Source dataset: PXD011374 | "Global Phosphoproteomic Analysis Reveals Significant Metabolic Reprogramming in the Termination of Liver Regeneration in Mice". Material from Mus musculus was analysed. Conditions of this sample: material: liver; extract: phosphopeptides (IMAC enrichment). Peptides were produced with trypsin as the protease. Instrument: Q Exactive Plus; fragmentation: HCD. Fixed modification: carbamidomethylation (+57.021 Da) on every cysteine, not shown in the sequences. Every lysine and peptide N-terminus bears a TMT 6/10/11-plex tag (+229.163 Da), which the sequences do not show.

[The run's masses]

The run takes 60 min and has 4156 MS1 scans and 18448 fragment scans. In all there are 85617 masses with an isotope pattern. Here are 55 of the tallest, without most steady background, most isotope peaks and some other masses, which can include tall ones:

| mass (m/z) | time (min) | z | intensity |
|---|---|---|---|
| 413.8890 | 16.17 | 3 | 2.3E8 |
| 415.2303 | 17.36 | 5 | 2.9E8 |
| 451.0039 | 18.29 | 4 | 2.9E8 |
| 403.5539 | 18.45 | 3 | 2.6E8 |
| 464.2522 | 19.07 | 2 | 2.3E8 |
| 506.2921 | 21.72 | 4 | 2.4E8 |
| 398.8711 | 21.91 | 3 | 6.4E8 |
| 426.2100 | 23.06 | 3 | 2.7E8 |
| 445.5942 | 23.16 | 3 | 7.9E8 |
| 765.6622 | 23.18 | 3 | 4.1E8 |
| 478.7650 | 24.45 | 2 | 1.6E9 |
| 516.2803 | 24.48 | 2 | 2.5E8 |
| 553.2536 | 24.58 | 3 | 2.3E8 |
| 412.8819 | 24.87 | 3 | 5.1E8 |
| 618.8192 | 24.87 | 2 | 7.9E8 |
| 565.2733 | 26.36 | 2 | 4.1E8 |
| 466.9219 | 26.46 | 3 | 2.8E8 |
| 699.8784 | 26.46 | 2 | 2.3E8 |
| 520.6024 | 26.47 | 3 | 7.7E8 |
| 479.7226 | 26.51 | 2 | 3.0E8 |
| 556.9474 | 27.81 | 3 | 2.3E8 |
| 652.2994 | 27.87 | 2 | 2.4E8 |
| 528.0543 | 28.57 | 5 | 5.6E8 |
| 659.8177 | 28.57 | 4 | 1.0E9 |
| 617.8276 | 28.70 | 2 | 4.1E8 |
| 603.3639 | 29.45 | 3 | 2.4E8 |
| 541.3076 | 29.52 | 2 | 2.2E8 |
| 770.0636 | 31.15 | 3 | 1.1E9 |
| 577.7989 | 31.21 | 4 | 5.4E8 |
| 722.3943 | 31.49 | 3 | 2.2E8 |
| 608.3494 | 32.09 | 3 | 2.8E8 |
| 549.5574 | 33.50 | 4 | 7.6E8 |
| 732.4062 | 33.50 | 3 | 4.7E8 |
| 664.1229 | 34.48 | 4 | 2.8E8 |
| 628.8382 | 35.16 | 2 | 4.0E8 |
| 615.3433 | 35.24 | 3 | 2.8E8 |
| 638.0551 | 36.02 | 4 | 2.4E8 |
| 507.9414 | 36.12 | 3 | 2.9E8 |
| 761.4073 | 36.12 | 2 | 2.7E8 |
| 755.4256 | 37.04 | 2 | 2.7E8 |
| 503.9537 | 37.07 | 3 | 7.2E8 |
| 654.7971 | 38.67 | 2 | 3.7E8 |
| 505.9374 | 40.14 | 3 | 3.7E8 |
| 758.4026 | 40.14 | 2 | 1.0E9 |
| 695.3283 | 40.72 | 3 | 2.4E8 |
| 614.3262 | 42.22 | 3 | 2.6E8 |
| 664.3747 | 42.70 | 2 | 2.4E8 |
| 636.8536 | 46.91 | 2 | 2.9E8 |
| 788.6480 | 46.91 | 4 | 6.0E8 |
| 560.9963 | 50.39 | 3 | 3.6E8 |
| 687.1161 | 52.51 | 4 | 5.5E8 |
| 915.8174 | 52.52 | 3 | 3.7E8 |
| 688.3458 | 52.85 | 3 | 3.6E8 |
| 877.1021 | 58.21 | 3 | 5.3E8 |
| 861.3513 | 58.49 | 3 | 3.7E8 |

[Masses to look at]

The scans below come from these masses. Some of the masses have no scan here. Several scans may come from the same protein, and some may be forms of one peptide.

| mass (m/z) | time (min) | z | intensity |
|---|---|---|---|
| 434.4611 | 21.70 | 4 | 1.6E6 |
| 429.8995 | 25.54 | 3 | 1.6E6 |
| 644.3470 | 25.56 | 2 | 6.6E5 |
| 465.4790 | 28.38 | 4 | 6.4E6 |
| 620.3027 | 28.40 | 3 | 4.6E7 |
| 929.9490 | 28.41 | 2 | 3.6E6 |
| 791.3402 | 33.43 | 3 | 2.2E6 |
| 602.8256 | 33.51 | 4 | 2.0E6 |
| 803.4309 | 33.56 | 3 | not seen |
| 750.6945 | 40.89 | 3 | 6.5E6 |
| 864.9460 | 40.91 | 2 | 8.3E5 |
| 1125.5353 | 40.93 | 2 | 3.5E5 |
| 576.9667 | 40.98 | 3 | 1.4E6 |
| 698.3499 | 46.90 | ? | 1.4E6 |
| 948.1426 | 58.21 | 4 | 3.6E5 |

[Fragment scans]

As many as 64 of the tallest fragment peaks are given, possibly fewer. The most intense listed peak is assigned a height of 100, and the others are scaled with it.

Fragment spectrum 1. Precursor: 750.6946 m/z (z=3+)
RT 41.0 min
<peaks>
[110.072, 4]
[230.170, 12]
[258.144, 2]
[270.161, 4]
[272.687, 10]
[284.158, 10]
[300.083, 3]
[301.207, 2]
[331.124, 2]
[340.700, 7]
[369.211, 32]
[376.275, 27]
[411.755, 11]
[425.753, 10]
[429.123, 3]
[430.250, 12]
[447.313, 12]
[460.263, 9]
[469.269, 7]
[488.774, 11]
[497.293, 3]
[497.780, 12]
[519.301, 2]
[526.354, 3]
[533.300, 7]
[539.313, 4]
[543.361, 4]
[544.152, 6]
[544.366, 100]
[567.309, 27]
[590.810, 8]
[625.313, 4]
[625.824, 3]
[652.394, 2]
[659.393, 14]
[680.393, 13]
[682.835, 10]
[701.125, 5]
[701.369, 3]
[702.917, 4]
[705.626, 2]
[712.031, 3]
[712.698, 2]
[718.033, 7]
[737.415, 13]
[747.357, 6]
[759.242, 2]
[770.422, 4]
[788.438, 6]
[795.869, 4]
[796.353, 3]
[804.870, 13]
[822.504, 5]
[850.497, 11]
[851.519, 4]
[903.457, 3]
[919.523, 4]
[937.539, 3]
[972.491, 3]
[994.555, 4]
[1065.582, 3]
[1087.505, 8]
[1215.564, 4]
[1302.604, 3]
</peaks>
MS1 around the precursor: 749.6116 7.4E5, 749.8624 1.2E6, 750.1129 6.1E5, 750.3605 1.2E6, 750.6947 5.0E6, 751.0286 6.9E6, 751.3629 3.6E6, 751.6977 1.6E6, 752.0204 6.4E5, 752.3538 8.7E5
Peptide call: AEHLGLSGADS(+79.97)DEDPAK (99%)
Protein: Protein cordon-bleu (Cobl, Q5NBX1)
Marked peaks: 110.072 -> imm. H, 230.170 -> tag ion, 258.144 -> int. GLS, 272.687 -> y3(2+), 284.158 -> b3(2+), 301.207 -> b1, 331.124 -> int. SGAD, 340.700 -> b4(2+), 369.211 -> b5(2+), 376.275 -> y1, 425.753 -> b6(2+), 430.250 -> b2, 447.313 -> y2, 460.263 -> b7-18(2+), 469.269 -> b7(2+), 488.774 -> b8-18(2+), 497.780 -> b8(2+), 526.354 -> y3-18, 533.300 -> b9(2+), 539.313 -> a3, 544.366 -> y3, 567.309 -> b3, 590.810 -> b10(2+), 652.394 -> a4, 659.393 -> y4, 680.393 -> b4, 682.835 -> b12-98(2+), 718.033 -> precursor-98(3+), 737.415 -> b5, 747.357 -> b13-98(2+), 770.422 -> y5-18, 788.438 -> y5, 796.353 -> b13(2+), 804.870 -> b14-98(2+), 822.504 -> a6, 850.497 -> b6, 903.457 -> y6, 919.523 -> b7-18, 937.539 -> b7, 972.491 -> y7-98, 994.555 -> b8, 1065.582 -> b9, 1087.505 -> y8-98, 1215.564 -> y10-98, 1302.604 -> y11-98

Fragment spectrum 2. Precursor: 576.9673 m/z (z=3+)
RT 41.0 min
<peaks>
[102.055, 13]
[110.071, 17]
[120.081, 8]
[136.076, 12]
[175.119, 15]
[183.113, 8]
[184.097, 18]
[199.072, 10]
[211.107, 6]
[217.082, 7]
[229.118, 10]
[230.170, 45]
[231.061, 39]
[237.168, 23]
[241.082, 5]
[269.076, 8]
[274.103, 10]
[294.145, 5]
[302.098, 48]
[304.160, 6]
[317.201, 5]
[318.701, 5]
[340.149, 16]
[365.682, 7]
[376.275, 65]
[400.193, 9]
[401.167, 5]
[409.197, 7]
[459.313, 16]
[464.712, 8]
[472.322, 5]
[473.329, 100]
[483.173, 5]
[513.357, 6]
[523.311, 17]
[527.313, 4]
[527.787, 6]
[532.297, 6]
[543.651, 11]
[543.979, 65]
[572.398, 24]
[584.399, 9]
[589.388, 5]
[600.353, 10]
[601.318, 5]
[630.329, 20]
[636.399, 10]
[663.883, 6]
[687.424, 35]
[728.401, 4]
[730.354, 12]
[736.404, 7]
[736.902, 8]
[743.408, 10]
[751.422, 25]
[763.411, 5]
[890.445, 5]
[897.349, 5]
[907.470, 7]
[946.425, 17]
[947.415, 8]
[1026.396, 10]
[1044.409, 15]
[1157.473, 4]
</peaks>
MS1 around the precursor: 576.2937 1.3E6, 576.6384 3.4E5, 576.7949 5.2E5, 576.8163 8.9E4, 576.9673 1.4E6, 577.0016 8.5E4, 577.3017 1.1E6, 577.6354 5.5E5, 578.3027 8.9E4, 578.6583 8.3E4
Peptide call: SSQS(+79.97)ESEIVPK (90%) or SS(+79.97)QSESEIVPK (10%)
Protein: HBS1-like protein (Hbs1l, Q69ZS7)
Marked peaks under the best match: 102.055 -> imm. E, 230.170 -> tag ion, 237.168 -> y2(2+), 317.201 -> b1, 376.275 -> y1, 473.329 -> y2, 532.297 -> b3, 572.398 -> y3, 601.318 -> b4-98, 730.354 -> b5-98, 897.349 -> b6-18, 946.425 -> b7-98, 1026.396 -> b7-18, 1044.409 -> b7

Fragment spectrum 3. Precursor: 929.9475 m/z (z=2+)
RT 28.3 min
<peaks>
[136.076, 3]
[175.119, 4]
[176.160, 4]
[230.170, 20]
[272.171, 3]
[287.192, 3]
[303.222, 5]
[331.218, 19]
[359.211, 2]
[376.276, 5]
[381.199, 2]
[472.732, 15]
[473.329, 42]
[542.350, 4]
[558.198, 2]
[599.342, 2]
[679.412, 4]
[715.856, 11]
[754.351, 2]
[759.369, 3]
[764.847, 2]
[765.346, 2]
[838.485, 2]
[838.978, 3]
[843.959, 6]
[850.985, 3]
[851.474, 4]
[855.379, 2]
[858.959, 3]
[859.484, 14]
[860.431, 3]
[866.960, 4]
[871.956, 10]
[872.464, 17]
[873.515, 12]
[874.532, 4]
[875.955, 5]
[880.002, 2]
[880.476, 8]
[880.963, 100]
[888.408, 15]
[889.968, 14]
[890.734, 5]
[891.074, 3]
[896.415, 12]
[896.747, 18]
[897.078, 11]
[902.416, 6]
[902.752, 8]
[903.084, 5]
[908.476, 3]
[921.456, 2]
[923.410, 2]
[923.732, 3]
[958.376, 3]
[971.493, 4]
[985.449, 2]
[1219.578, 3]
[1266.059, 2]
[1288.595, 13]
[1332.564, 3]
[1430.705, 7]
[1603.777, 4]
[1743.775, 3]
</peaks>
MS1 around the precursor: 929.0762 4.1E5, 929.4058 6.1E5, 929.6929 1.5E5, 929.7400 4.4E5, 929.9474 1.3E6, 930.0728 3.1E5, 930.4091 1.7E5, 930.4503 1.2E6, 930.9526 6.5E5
Peptide call: TPGNCEPPHS(+79.97)PK (99%)
Protein: Protein cordon-bleu (Cobl, Q5NBX1)
Marked peaks: 230.170 -> tag ion, 303.222 -> a1, 331.218 -> b1, 376.276 -> y1, 473.329 -> y2, 542.350 -> y3-98, 558.198 -> int. PGNCE, 599.342 -> b4, 679.412 -> y4-98, 715.856 -> y11-98(2+), 759.369 -> b5, 764.847 -> y11(2+), 765.346 -> y11(2+) iso1, 873.515 -> y6-98, 880.963 -> precursor-98(2+), 888.408 -> b6, 971.493 -> y6, 985.449 -> b7, 1219.578 -> b9, 1288.595 -> b10-98, 1430.705 -> y11-98

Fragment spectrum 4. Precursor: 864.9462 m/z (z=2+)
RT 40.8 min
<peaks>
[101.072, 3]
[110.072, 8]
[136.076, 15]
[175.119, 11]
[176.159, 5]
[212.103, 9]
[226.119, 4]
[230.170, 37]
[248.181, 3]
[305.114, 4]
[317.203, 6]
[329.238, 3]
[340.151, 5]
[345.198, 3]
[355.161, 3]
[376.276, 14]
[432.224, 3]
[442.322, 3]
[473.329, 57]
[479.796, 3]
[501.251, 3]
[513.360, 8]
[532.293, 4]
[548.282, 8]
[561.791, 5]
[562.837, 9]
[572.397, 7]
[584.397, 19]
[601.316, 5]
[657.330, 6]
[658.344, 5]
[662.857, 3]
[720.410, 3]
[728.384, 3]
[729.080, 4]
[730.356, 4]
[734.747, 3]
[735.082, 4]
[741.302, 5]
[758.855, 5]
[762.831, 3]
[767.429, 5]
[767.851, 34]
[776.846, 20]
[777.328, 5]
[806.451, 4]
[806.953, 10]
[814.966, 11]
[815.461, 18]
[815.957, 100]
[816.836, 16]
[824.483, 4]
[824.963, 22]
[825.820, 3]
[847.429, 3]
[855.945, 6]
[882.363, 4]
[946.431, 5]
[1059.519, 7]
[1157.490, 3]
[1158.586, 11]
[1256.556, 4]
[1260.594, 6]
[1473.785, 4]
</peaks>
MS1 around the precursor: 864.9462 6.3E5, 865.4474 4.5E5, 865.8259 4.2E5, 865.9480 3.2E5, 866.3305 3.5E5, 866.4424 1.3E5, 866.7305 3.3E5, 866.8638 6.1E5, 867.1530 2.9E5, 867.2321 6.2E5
Same neutral mass as scan 2, at another charge and at about the same time. Recurring here: scan 2's b1, b3, y1, y2 and y3.
Peptide call: SSQS(+79.97)ESEIVPK (55%) or SSQSES(+79.97)EIVPK (40%)
Protein: HBS1-like protein (Hbs1l, Q69ZS7)
Marked peaks under the best match: 101.072 -> imm. Q, 230.170 -> tag ion, 317.203 -> b1, 376.276 -> y1, 473.329 -> y2, 532.293 -> b3, 572.397 -> y3, 601.316 -> b4-98, 730.356 -> b5-98, 815.957 -> precursor-98(2+), 855.945 -> precursor-18(2+), 946.431 -> b7-98, 1059.519 -> b8-98, 1157.490 -> b8, 1158.586 -> b9-98, 1256.556 -> b9

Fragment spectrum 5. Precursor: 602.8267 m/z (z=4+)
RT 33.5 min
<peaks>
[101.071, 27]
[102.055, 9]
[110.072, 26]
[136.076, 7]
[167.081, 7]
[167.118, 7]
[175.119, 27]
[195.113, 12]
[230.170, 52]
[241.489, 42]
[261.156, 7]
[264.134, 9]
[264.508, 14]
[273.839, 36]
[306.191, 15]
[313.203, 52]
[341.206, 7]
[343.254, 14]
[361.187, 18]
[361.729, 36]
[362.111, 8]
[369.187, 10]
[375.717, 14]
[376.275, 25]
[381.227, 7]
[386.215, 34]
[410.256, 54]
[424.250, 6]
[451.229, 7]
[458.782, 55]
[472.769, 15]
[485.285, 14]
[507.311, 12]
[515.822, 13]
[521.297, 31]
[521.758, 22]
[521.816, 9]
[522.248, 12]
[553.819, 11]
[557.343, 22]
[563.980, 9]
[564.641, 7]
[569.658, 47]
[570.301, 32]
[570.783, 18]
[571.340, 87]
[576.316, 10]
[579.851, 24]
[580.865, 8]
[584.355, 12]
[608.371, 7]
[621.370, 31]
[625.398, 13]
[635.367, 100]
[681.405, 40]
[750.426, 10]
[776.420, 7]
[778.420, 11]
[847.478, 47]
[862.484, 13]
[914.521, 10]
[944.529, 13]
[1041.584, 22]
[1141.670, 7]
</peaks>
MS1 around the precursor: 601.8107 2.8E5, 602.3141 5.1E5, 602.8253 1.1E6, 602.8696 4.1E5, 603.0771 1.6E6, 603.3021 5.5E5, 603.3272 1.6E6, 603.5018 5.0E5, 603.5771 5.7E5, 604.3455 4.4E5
Peptide call: RAPAPPPPQQPPPS(+79.97)PVVPNR (99%)
Protein: Protein cordon-bleu (Cobl, Q5NBX1)
Marked peaks: 101.071 -> imm. Q, 167.118 -> int. PP-28, 175.119 -> y1, 195.113 -> int. PP, 230.170 -> tag ion, 313.203 -> b4(2+), 341.206 -> y6(2+), 361.729 -> b5(2+), 362.111 -> int. PPS(+79.97), 369.187 -> y3-17, 375.717 -> y7-98(2+), 386.215 -> y3, 410.256 -> b6(2+), 451.229 -> int. PPQQ, 458.782 -> b7(2+), 472.769 -> y9-98(2+), 485.285 -> y4, 507.311 -> b8(2+), 521.297 -> y10-98(2+), 521.758 -> y9(2+), 571.340 -> b9(2+), 584.355 -> y5, 608.371 -> b4-17, 625.398 -> b4, 635.367 -> b10(2+), 681.405 -> y6, 750.426 -> y7-98, 847.478 -> y8-98, 944.529 -> y9-98, 1041.584 -> y10-98, 1141.670 -> b9

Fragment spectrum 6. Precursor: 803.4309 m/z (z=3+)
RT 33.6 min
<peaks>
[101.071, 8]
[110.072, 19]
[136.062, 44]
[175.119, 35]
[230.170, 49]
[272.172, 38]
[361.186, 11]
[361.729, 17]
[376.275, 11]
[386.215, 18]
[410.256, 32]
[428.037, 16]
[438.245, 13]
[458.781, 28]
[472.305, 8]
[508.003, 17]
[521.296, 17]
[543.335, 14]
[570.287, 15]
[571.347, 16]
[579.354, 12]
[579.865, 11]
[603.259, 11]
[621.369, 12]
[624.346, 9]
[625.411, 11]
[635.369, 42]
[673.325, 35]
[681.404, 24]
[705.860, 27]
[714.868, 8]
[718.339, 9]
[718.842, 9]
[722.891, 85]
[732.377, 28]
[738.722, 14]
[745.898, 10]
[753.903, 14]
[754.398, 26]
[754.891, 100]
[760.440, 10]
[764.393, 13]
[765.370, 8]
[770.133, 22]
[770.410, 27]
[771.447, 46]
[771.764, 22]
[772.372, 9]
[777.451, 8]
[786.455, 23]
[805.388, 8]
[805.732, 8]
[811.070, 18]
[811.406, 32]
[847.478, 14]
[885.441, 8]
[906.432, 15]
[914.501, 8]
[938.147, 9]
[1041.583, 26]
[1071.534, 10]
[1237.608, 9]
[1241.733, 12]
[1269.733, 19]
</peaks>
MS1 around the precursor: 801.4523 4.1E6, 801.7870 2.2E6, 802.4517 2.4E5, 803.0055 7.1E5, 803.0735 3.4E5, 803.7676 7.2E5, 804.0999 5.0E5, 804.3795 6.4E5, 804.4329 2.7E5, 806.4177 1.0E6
Same neutral mass as scan 5, at another charge and at about the same time. The peaks in common include scan 5's b5(2+), b6(2+), b7(2+), b9(2+), b10(2+), y1, y3 and y6.
Peptide call: RAPAPPPPQQPPPS(+79.97)PVVPNR (99%)
Protein: Protein cordon-bleu (Cobl, Q5NBX1)
Marked peaks: 101.071 -> imm. Q, 175.119 -> y1, 230.170 -> tag ion, 361.729 -> b5(2+), 386.215 -> y3, 410.256 -> b6(2+), 458.781 -> b7(2+), 521.296 -> y10-98(2+), 570.287 -> y10(2+), 571.347 -> b9(2+), 635.369 -> b10(2+), 681.404 -> y6, 847.478 -> y8-98, 1041.583 -> y10-98, 1241.733 -> a10, 1269.733 -> b10

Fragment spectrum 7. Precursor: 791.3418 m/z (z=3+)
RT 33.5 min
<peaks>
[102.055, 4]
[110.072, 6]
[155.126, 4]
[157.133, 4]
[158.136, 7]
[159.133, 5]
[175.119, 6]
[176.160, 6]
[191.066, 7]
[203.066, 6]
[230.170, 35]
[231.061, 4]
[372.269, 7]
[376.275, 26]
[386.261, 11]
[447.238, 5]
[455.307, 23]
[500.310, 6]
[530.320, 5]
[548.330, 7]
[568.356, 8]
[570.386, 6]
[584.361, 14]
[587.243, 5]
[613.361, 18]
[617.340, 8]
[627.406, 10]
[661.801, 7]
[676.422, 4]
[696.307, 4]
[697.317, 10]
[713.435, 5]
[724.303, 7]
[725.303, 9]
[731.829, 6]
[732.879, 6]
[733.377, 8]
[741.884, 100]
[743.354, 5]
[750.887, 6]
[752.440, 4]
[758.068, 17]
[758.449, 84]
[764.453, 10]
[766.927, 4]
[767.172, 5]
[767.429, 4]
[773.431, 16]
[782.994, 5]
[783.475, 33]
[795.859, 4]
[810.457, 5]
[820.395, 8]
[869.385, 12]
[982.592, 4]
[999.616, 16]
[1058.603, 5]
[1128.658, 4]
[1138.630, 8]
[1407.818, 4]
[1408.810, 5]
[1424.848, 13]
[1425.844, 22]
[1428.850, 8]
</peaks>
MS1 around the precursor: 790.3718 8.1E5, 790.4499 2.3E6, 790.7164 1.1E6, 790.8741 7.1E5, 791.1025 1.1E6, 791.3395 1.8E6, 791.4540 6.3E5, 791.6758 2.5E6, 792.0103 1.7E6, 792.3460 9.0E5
Peptide call: IHRSSSS(+79.97)EEASQELESDDG (25%) or IHRSSS(+79.97)SEEASQELESDDG (15%) or IHRSS(+79.97)SSEEASQELESDDG (10%) or IHRS(+79.97)SSSEEASQELESDDG (5%)
Protein: PTB-containing, cubilin and LRP1-interacting protein (Pid1, Q3UBG2), if the peptide is right
Marked peaks under the best match: 102.055 -> imm. E, 110.072 -> imm. H, 191.066 -> y2, 230.170 -> tag ion, 661.801 -> b9(2+), 697.317 -> b10(2+), 731.829 -> b11-18(2+), 795.859 -> b12-18(2+), 820.395 -> b13-98(2+), 869.385 -> b13(2+)

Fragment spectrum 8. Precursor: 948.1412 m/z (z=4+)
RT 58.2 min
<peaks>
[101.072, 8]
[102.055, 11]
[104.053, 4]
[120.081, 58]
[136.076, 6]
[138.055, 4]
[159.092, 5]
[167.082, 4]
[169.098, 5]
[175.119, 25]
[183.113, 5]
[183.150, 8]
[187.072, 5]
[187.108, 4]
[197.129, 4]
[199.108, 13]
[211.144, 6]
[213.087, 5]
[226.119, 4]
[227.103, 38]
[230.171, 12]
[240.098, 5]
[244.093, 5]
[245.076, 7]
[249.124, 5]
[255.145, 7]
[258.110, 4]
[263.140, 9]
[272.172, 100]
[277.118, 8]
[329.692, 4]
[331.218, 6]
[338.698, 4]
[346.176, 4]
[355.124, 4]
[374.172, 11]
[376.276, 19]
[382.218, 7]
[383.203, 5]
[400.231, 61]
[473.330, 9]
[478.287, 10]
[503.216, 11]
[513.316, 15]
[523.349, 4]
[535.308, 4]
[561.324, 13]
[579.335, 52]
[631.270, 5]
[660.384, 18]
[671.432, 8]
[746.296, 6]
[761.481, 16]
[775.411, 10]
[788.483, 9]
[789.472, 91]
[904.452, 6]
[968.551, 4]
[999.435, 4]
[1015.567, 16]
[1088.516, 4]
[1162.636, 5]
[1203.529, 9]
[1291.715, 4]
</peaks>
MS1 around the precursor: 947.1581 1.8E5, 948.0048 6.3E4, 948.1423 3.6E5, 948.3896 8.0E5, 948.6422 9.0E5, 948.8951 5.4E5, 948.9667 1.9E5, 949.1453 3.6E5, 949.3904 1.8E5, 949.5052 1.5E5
Peptide call: TFTPLPEFEQDEDDGEVT(+79.97)EDS(+79.97)DEDFIQPR (99%)
Protein: E3 ubiquitin-protein ligase TRIM33 (Trim33, Q99PP7)
Marked peaks: 101.072 -> imm. Q, 102.055 -> imm. E, 120.081 -> imm. F, 175.119 -> y1, 183.150 -> int. PL-28, 187.072 -> int. GE, 199.108 -> int. TP, 211.144 -> int. PL, 226.119 -> int. QP, 227.103 -> int. PE, 230.171 -> tag ion, 240.098 -> int. EQ-18, 244.093 -> int. QD, 245.076 -> int. DE, 249.124 -> int. FT, 255.145 -> y2-17, 258.110 -> int. EQ, 272.172 -> y2, 277.118 -> int. EF, 331.218 -> b1, 346.176 -> int. FTP, 374.172 -> int. PEF, 382.218 -> y3-18, 383.203 -> y3-17, 400.231 -> y3, 478.287 -> b2, 503.216 -> int. PEFE, 513.316 -> y4, 561.324 -> b3-18, 579.335 -> b3, 631.270 -> int. PEFEQ, 660.384 -> y5, 746.296 -> int. PEFEQD, 761.481 -> a5, 775.411 -> y6, 789.472 -> b5, 904.452 -> y7, 1015.567 -> b7, 1162.636 -> b8, 1203.529 -> y10-98

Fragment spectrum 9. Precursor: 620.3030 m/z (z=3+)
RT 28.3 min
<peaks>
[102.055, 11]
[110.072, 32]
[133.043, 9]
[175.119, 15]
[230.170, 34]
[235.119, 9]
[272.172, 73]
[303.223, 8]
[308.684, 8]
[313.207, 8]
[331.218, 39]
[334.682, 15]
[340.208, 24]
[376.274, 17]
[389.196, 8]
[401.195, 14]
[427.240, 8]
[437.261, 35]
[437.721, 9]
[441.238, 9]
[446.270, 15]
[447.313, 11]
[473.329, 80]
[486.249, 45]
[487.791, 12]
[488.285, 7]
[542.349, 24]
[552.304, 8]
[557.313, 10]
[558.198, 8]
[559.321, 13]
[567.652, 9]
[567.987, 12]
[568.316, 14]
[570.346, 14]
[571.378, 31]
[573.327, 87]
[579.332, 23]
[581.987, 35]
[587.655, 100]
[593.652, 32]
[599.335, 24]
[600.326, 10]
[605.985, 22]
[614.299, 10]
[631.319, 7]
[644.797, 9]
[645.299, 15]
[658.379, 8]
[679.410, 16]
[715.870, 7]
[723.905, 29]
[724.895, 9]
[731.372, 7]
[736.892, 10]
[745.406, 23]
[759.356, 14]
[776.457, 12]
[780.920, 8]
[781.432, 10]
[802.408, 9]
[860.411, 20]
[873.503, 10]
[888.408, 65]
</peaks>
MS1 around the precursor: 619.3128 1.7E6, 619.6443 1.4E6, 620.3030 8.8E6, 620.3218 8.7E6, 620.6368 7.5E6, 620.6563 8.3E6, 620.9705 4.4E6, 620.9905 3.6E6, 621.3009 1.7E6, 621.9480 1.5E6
The same neutral mass as scan 3, in a different charge state and at about the same time. The peaks in common include that scan's b1, b4, b6, y1 and y2.
Peptide call: TPGNCEPPHS(+79.97)PK (99%)
Protein: Protein cordon-bleu (Cobl, Q5NBX1)
Marked peaks: 102.055 -> imm. E, 110.072 -> imm. H, 133.043 -> imm. C(cam), 230.170 -> tag ion, 235.119 -> int. PH, 303.223 -> a1, 331.218 -> b1, 340.208 -> y4-98(2+), 376.274 -> y1, 389.196 -> y4(2+), 437.261 -> y6-98(2+), 437.721 -> y5(2+), 473.329 -> y2, 486.249 -> y6(2+), 542.349 -> y3-98, 558.198 -> int. PGNCE, 599.335 -> b4, 614.299 -> precursor-18(3+), 644.797 -> b10-98(2+), 679.410 -> y4-98, 776.457 -> y5-98, 860.411 -> a6, 888.408 -> b6

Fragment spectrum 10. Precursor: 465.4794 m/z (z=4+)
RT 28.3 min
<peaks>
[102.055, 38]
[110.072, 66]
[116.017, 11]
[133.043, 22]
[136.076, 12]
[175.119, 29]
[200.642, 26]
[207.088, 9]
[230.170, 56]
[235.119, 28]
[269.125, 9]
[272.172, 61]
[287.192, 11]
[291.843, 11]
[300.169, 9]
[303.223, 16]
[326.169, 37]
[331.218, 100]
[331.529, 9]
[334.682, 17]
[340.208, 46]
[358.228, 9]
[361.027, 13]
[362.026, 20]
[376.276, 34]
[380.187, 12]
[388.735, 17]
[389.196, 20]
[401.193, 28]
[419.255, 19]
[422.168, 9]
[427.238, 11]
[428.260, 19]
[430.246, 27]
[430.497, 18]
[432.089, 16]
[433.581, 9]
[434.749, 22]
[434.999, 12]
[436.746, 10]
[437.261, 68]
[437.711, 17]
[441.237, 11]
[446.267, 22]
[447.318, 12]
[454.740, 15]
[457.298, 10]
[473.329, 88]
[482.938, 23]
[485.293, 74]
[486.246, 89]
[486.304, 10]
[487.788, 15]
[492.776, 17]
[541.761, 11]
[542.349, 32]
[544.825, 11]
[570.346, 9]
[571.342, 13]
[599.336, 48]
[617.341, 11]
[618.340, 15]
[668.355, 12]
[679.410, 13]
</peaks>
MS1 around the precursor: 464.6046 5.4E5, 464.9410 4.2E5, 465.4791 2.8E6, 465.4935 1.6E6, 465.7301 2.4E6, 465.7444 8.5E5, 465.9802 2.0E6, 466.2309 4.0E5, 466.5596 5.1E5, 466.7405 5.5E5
Same neutral mass as scan 9, at another charge and at about the same time. The peaks in common include that scan's b1, b4, y1, y2, y4(2+) and y6(2+).
Peptide call: TPGNCEPPHS(+79.97)PK (99%)
Protein: Protein cordon-bleu (Cobl, Q5NBX1)
Marked peaks: 102.055 -> imm. E, 110.072 -> imm. H, 133.043 -> imm. C(cam), 230.170 -> tag ion, 235.119 -> int. PH, 269.125 -> int. PGN, 303.223 -> a1, 331.218 -> b1, 340.208 -> y4-98(2+), 376.276 -> y1, 388.735 -> y5-98(2+), 389.196 -> y4(2+), 437.261 -> y6-98(2+), 457.298 -> a3, 473.329 -> y2, 485.293 -> b3, 486.246 -> y6(2+), 541.761 -> y7-18(2+), 542.349 -> y3-98, 571.342 -> a4, 599.336 -> b4, 679.410 -> y4-98

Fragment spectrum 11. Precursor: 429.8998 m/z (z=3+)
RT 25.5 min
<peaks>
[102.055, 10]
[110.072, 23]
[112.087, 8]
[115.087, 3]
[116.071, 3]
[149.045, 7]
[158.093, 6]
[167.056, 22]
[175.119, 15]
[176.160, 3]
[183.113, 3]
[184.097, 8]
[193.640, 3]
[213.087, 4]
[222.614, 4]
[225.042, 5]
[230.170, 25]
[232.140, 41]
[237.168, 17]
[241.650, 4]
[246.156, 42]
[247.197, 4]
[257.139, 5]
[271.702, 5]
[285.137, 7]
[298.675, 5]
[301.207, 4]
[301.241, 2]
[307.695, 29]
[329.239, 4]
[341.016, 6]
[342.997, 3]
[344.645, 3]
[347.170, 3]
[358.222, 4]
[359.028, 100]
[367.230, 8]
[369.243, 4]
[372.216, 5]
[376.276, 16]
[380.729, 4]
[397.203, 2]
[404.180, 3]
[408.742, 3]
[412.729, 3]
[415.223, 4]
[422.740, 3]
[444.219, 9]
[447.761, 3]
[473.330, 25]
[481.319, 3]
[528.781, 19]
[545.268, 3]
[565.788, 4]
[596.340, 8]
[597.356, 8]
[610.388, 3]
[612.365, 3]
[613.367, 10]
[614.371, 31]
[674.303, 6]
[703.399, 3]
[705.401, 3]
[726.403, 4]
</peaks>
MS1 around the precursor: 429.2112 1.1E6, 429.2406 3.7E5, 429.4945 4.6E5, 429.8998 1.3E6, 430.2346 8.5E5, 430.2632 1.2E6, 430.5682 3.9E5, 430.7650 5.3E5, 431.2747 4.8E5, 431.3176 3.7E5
Peptide call: RLDETPDGR (99%)
Protein: Glycerol-3-phosphate acyltransferase 1, mitochondrial (Gpam, Q61586)
Marked peaks: 102.055 -> imm. E, 112.087 -> imm. R-17, 158.093 -> y1-17, 175.119 -> y1, 193.640 -> b1(2+), 222.614 -> y4(2+), 230.170 -> tag ion, 232.140 -> y2, 307.695 -> b3(2+), 347.170 -> y3, 372.216 -> b4(2+), 422.740 -> b5(2+), 444.219 -> y4, 528.781 -> b7(2+), 545.268 -> y5, 597.356 -> b3-17, 674.303 -> y6, 726.403 -> b4-17

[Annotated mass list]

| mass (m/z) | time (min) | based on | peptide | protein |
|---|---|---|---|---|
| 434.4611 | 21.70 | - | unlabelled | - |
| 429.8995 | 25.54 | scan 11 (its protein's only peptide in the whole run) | RLDETPDGR | Gpam (rests on one peptide) |
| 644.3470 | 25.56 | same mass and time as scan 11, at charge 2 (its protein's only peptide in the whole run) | RLDETPDGR | Gpam (rests on one peptide) |
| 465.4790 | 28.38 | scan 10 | TPGNCEPPHS(+79.97)PK | Cobl |
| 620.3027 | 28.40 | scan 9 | TPGNCEPPHS(+79.97)PK | Cobl |
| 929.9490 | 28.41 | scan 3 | TPGNCEPPHS(+79.97)PK | Cobl |
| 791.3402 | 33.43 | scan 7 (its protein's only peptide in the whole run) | IHRSSSS(+79.97)EEASQELESDDG (only a guess) | Pid1, if the peptide is right (rests on one peptide) |
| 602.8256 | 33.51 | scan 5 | RAPAPPPPQQPPPS(+79.97)PVVPNR | Cobl |
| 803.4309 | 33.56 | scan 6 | RAPAPPPPQQPPPS(+79.97)PVVPNR | Cobl |
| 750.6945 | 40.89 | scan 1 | AEHLGLSGADS(+79.97)DEDPAK | Cobl |
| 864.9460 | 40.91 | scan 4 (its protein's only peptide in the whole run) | SSQS(+79.97)ESEIVPK (site uncertain) | Hbs1l (rests on one peptide) |
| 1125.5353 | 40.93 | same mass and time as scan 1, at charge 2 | AEHLGLSGADS(+79.97)DEDPAK | Cobl |
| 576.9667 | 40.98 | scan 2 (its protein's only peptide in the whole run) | SSQS(+79.97)ESEIVPK (site uncertain) | Hbs1l (rests on one peptide) |
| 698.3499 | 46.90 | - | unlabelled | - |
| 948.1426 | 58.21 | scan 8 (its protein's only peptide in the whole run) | TFTPLPEFEQDEDDGEVT(+79.97)EDS(+79.97)DEDFIQPR | Trim33 (rests on one peptide) |

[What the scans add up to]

- Scans 1, 3, 5, 6, 9 and 10: 3 peptides of Protein cordon-bleu (Cobl, Q5NBX1). These scans cover residues 262-278, 359-378 and 1119-1130 of its 1337 residues.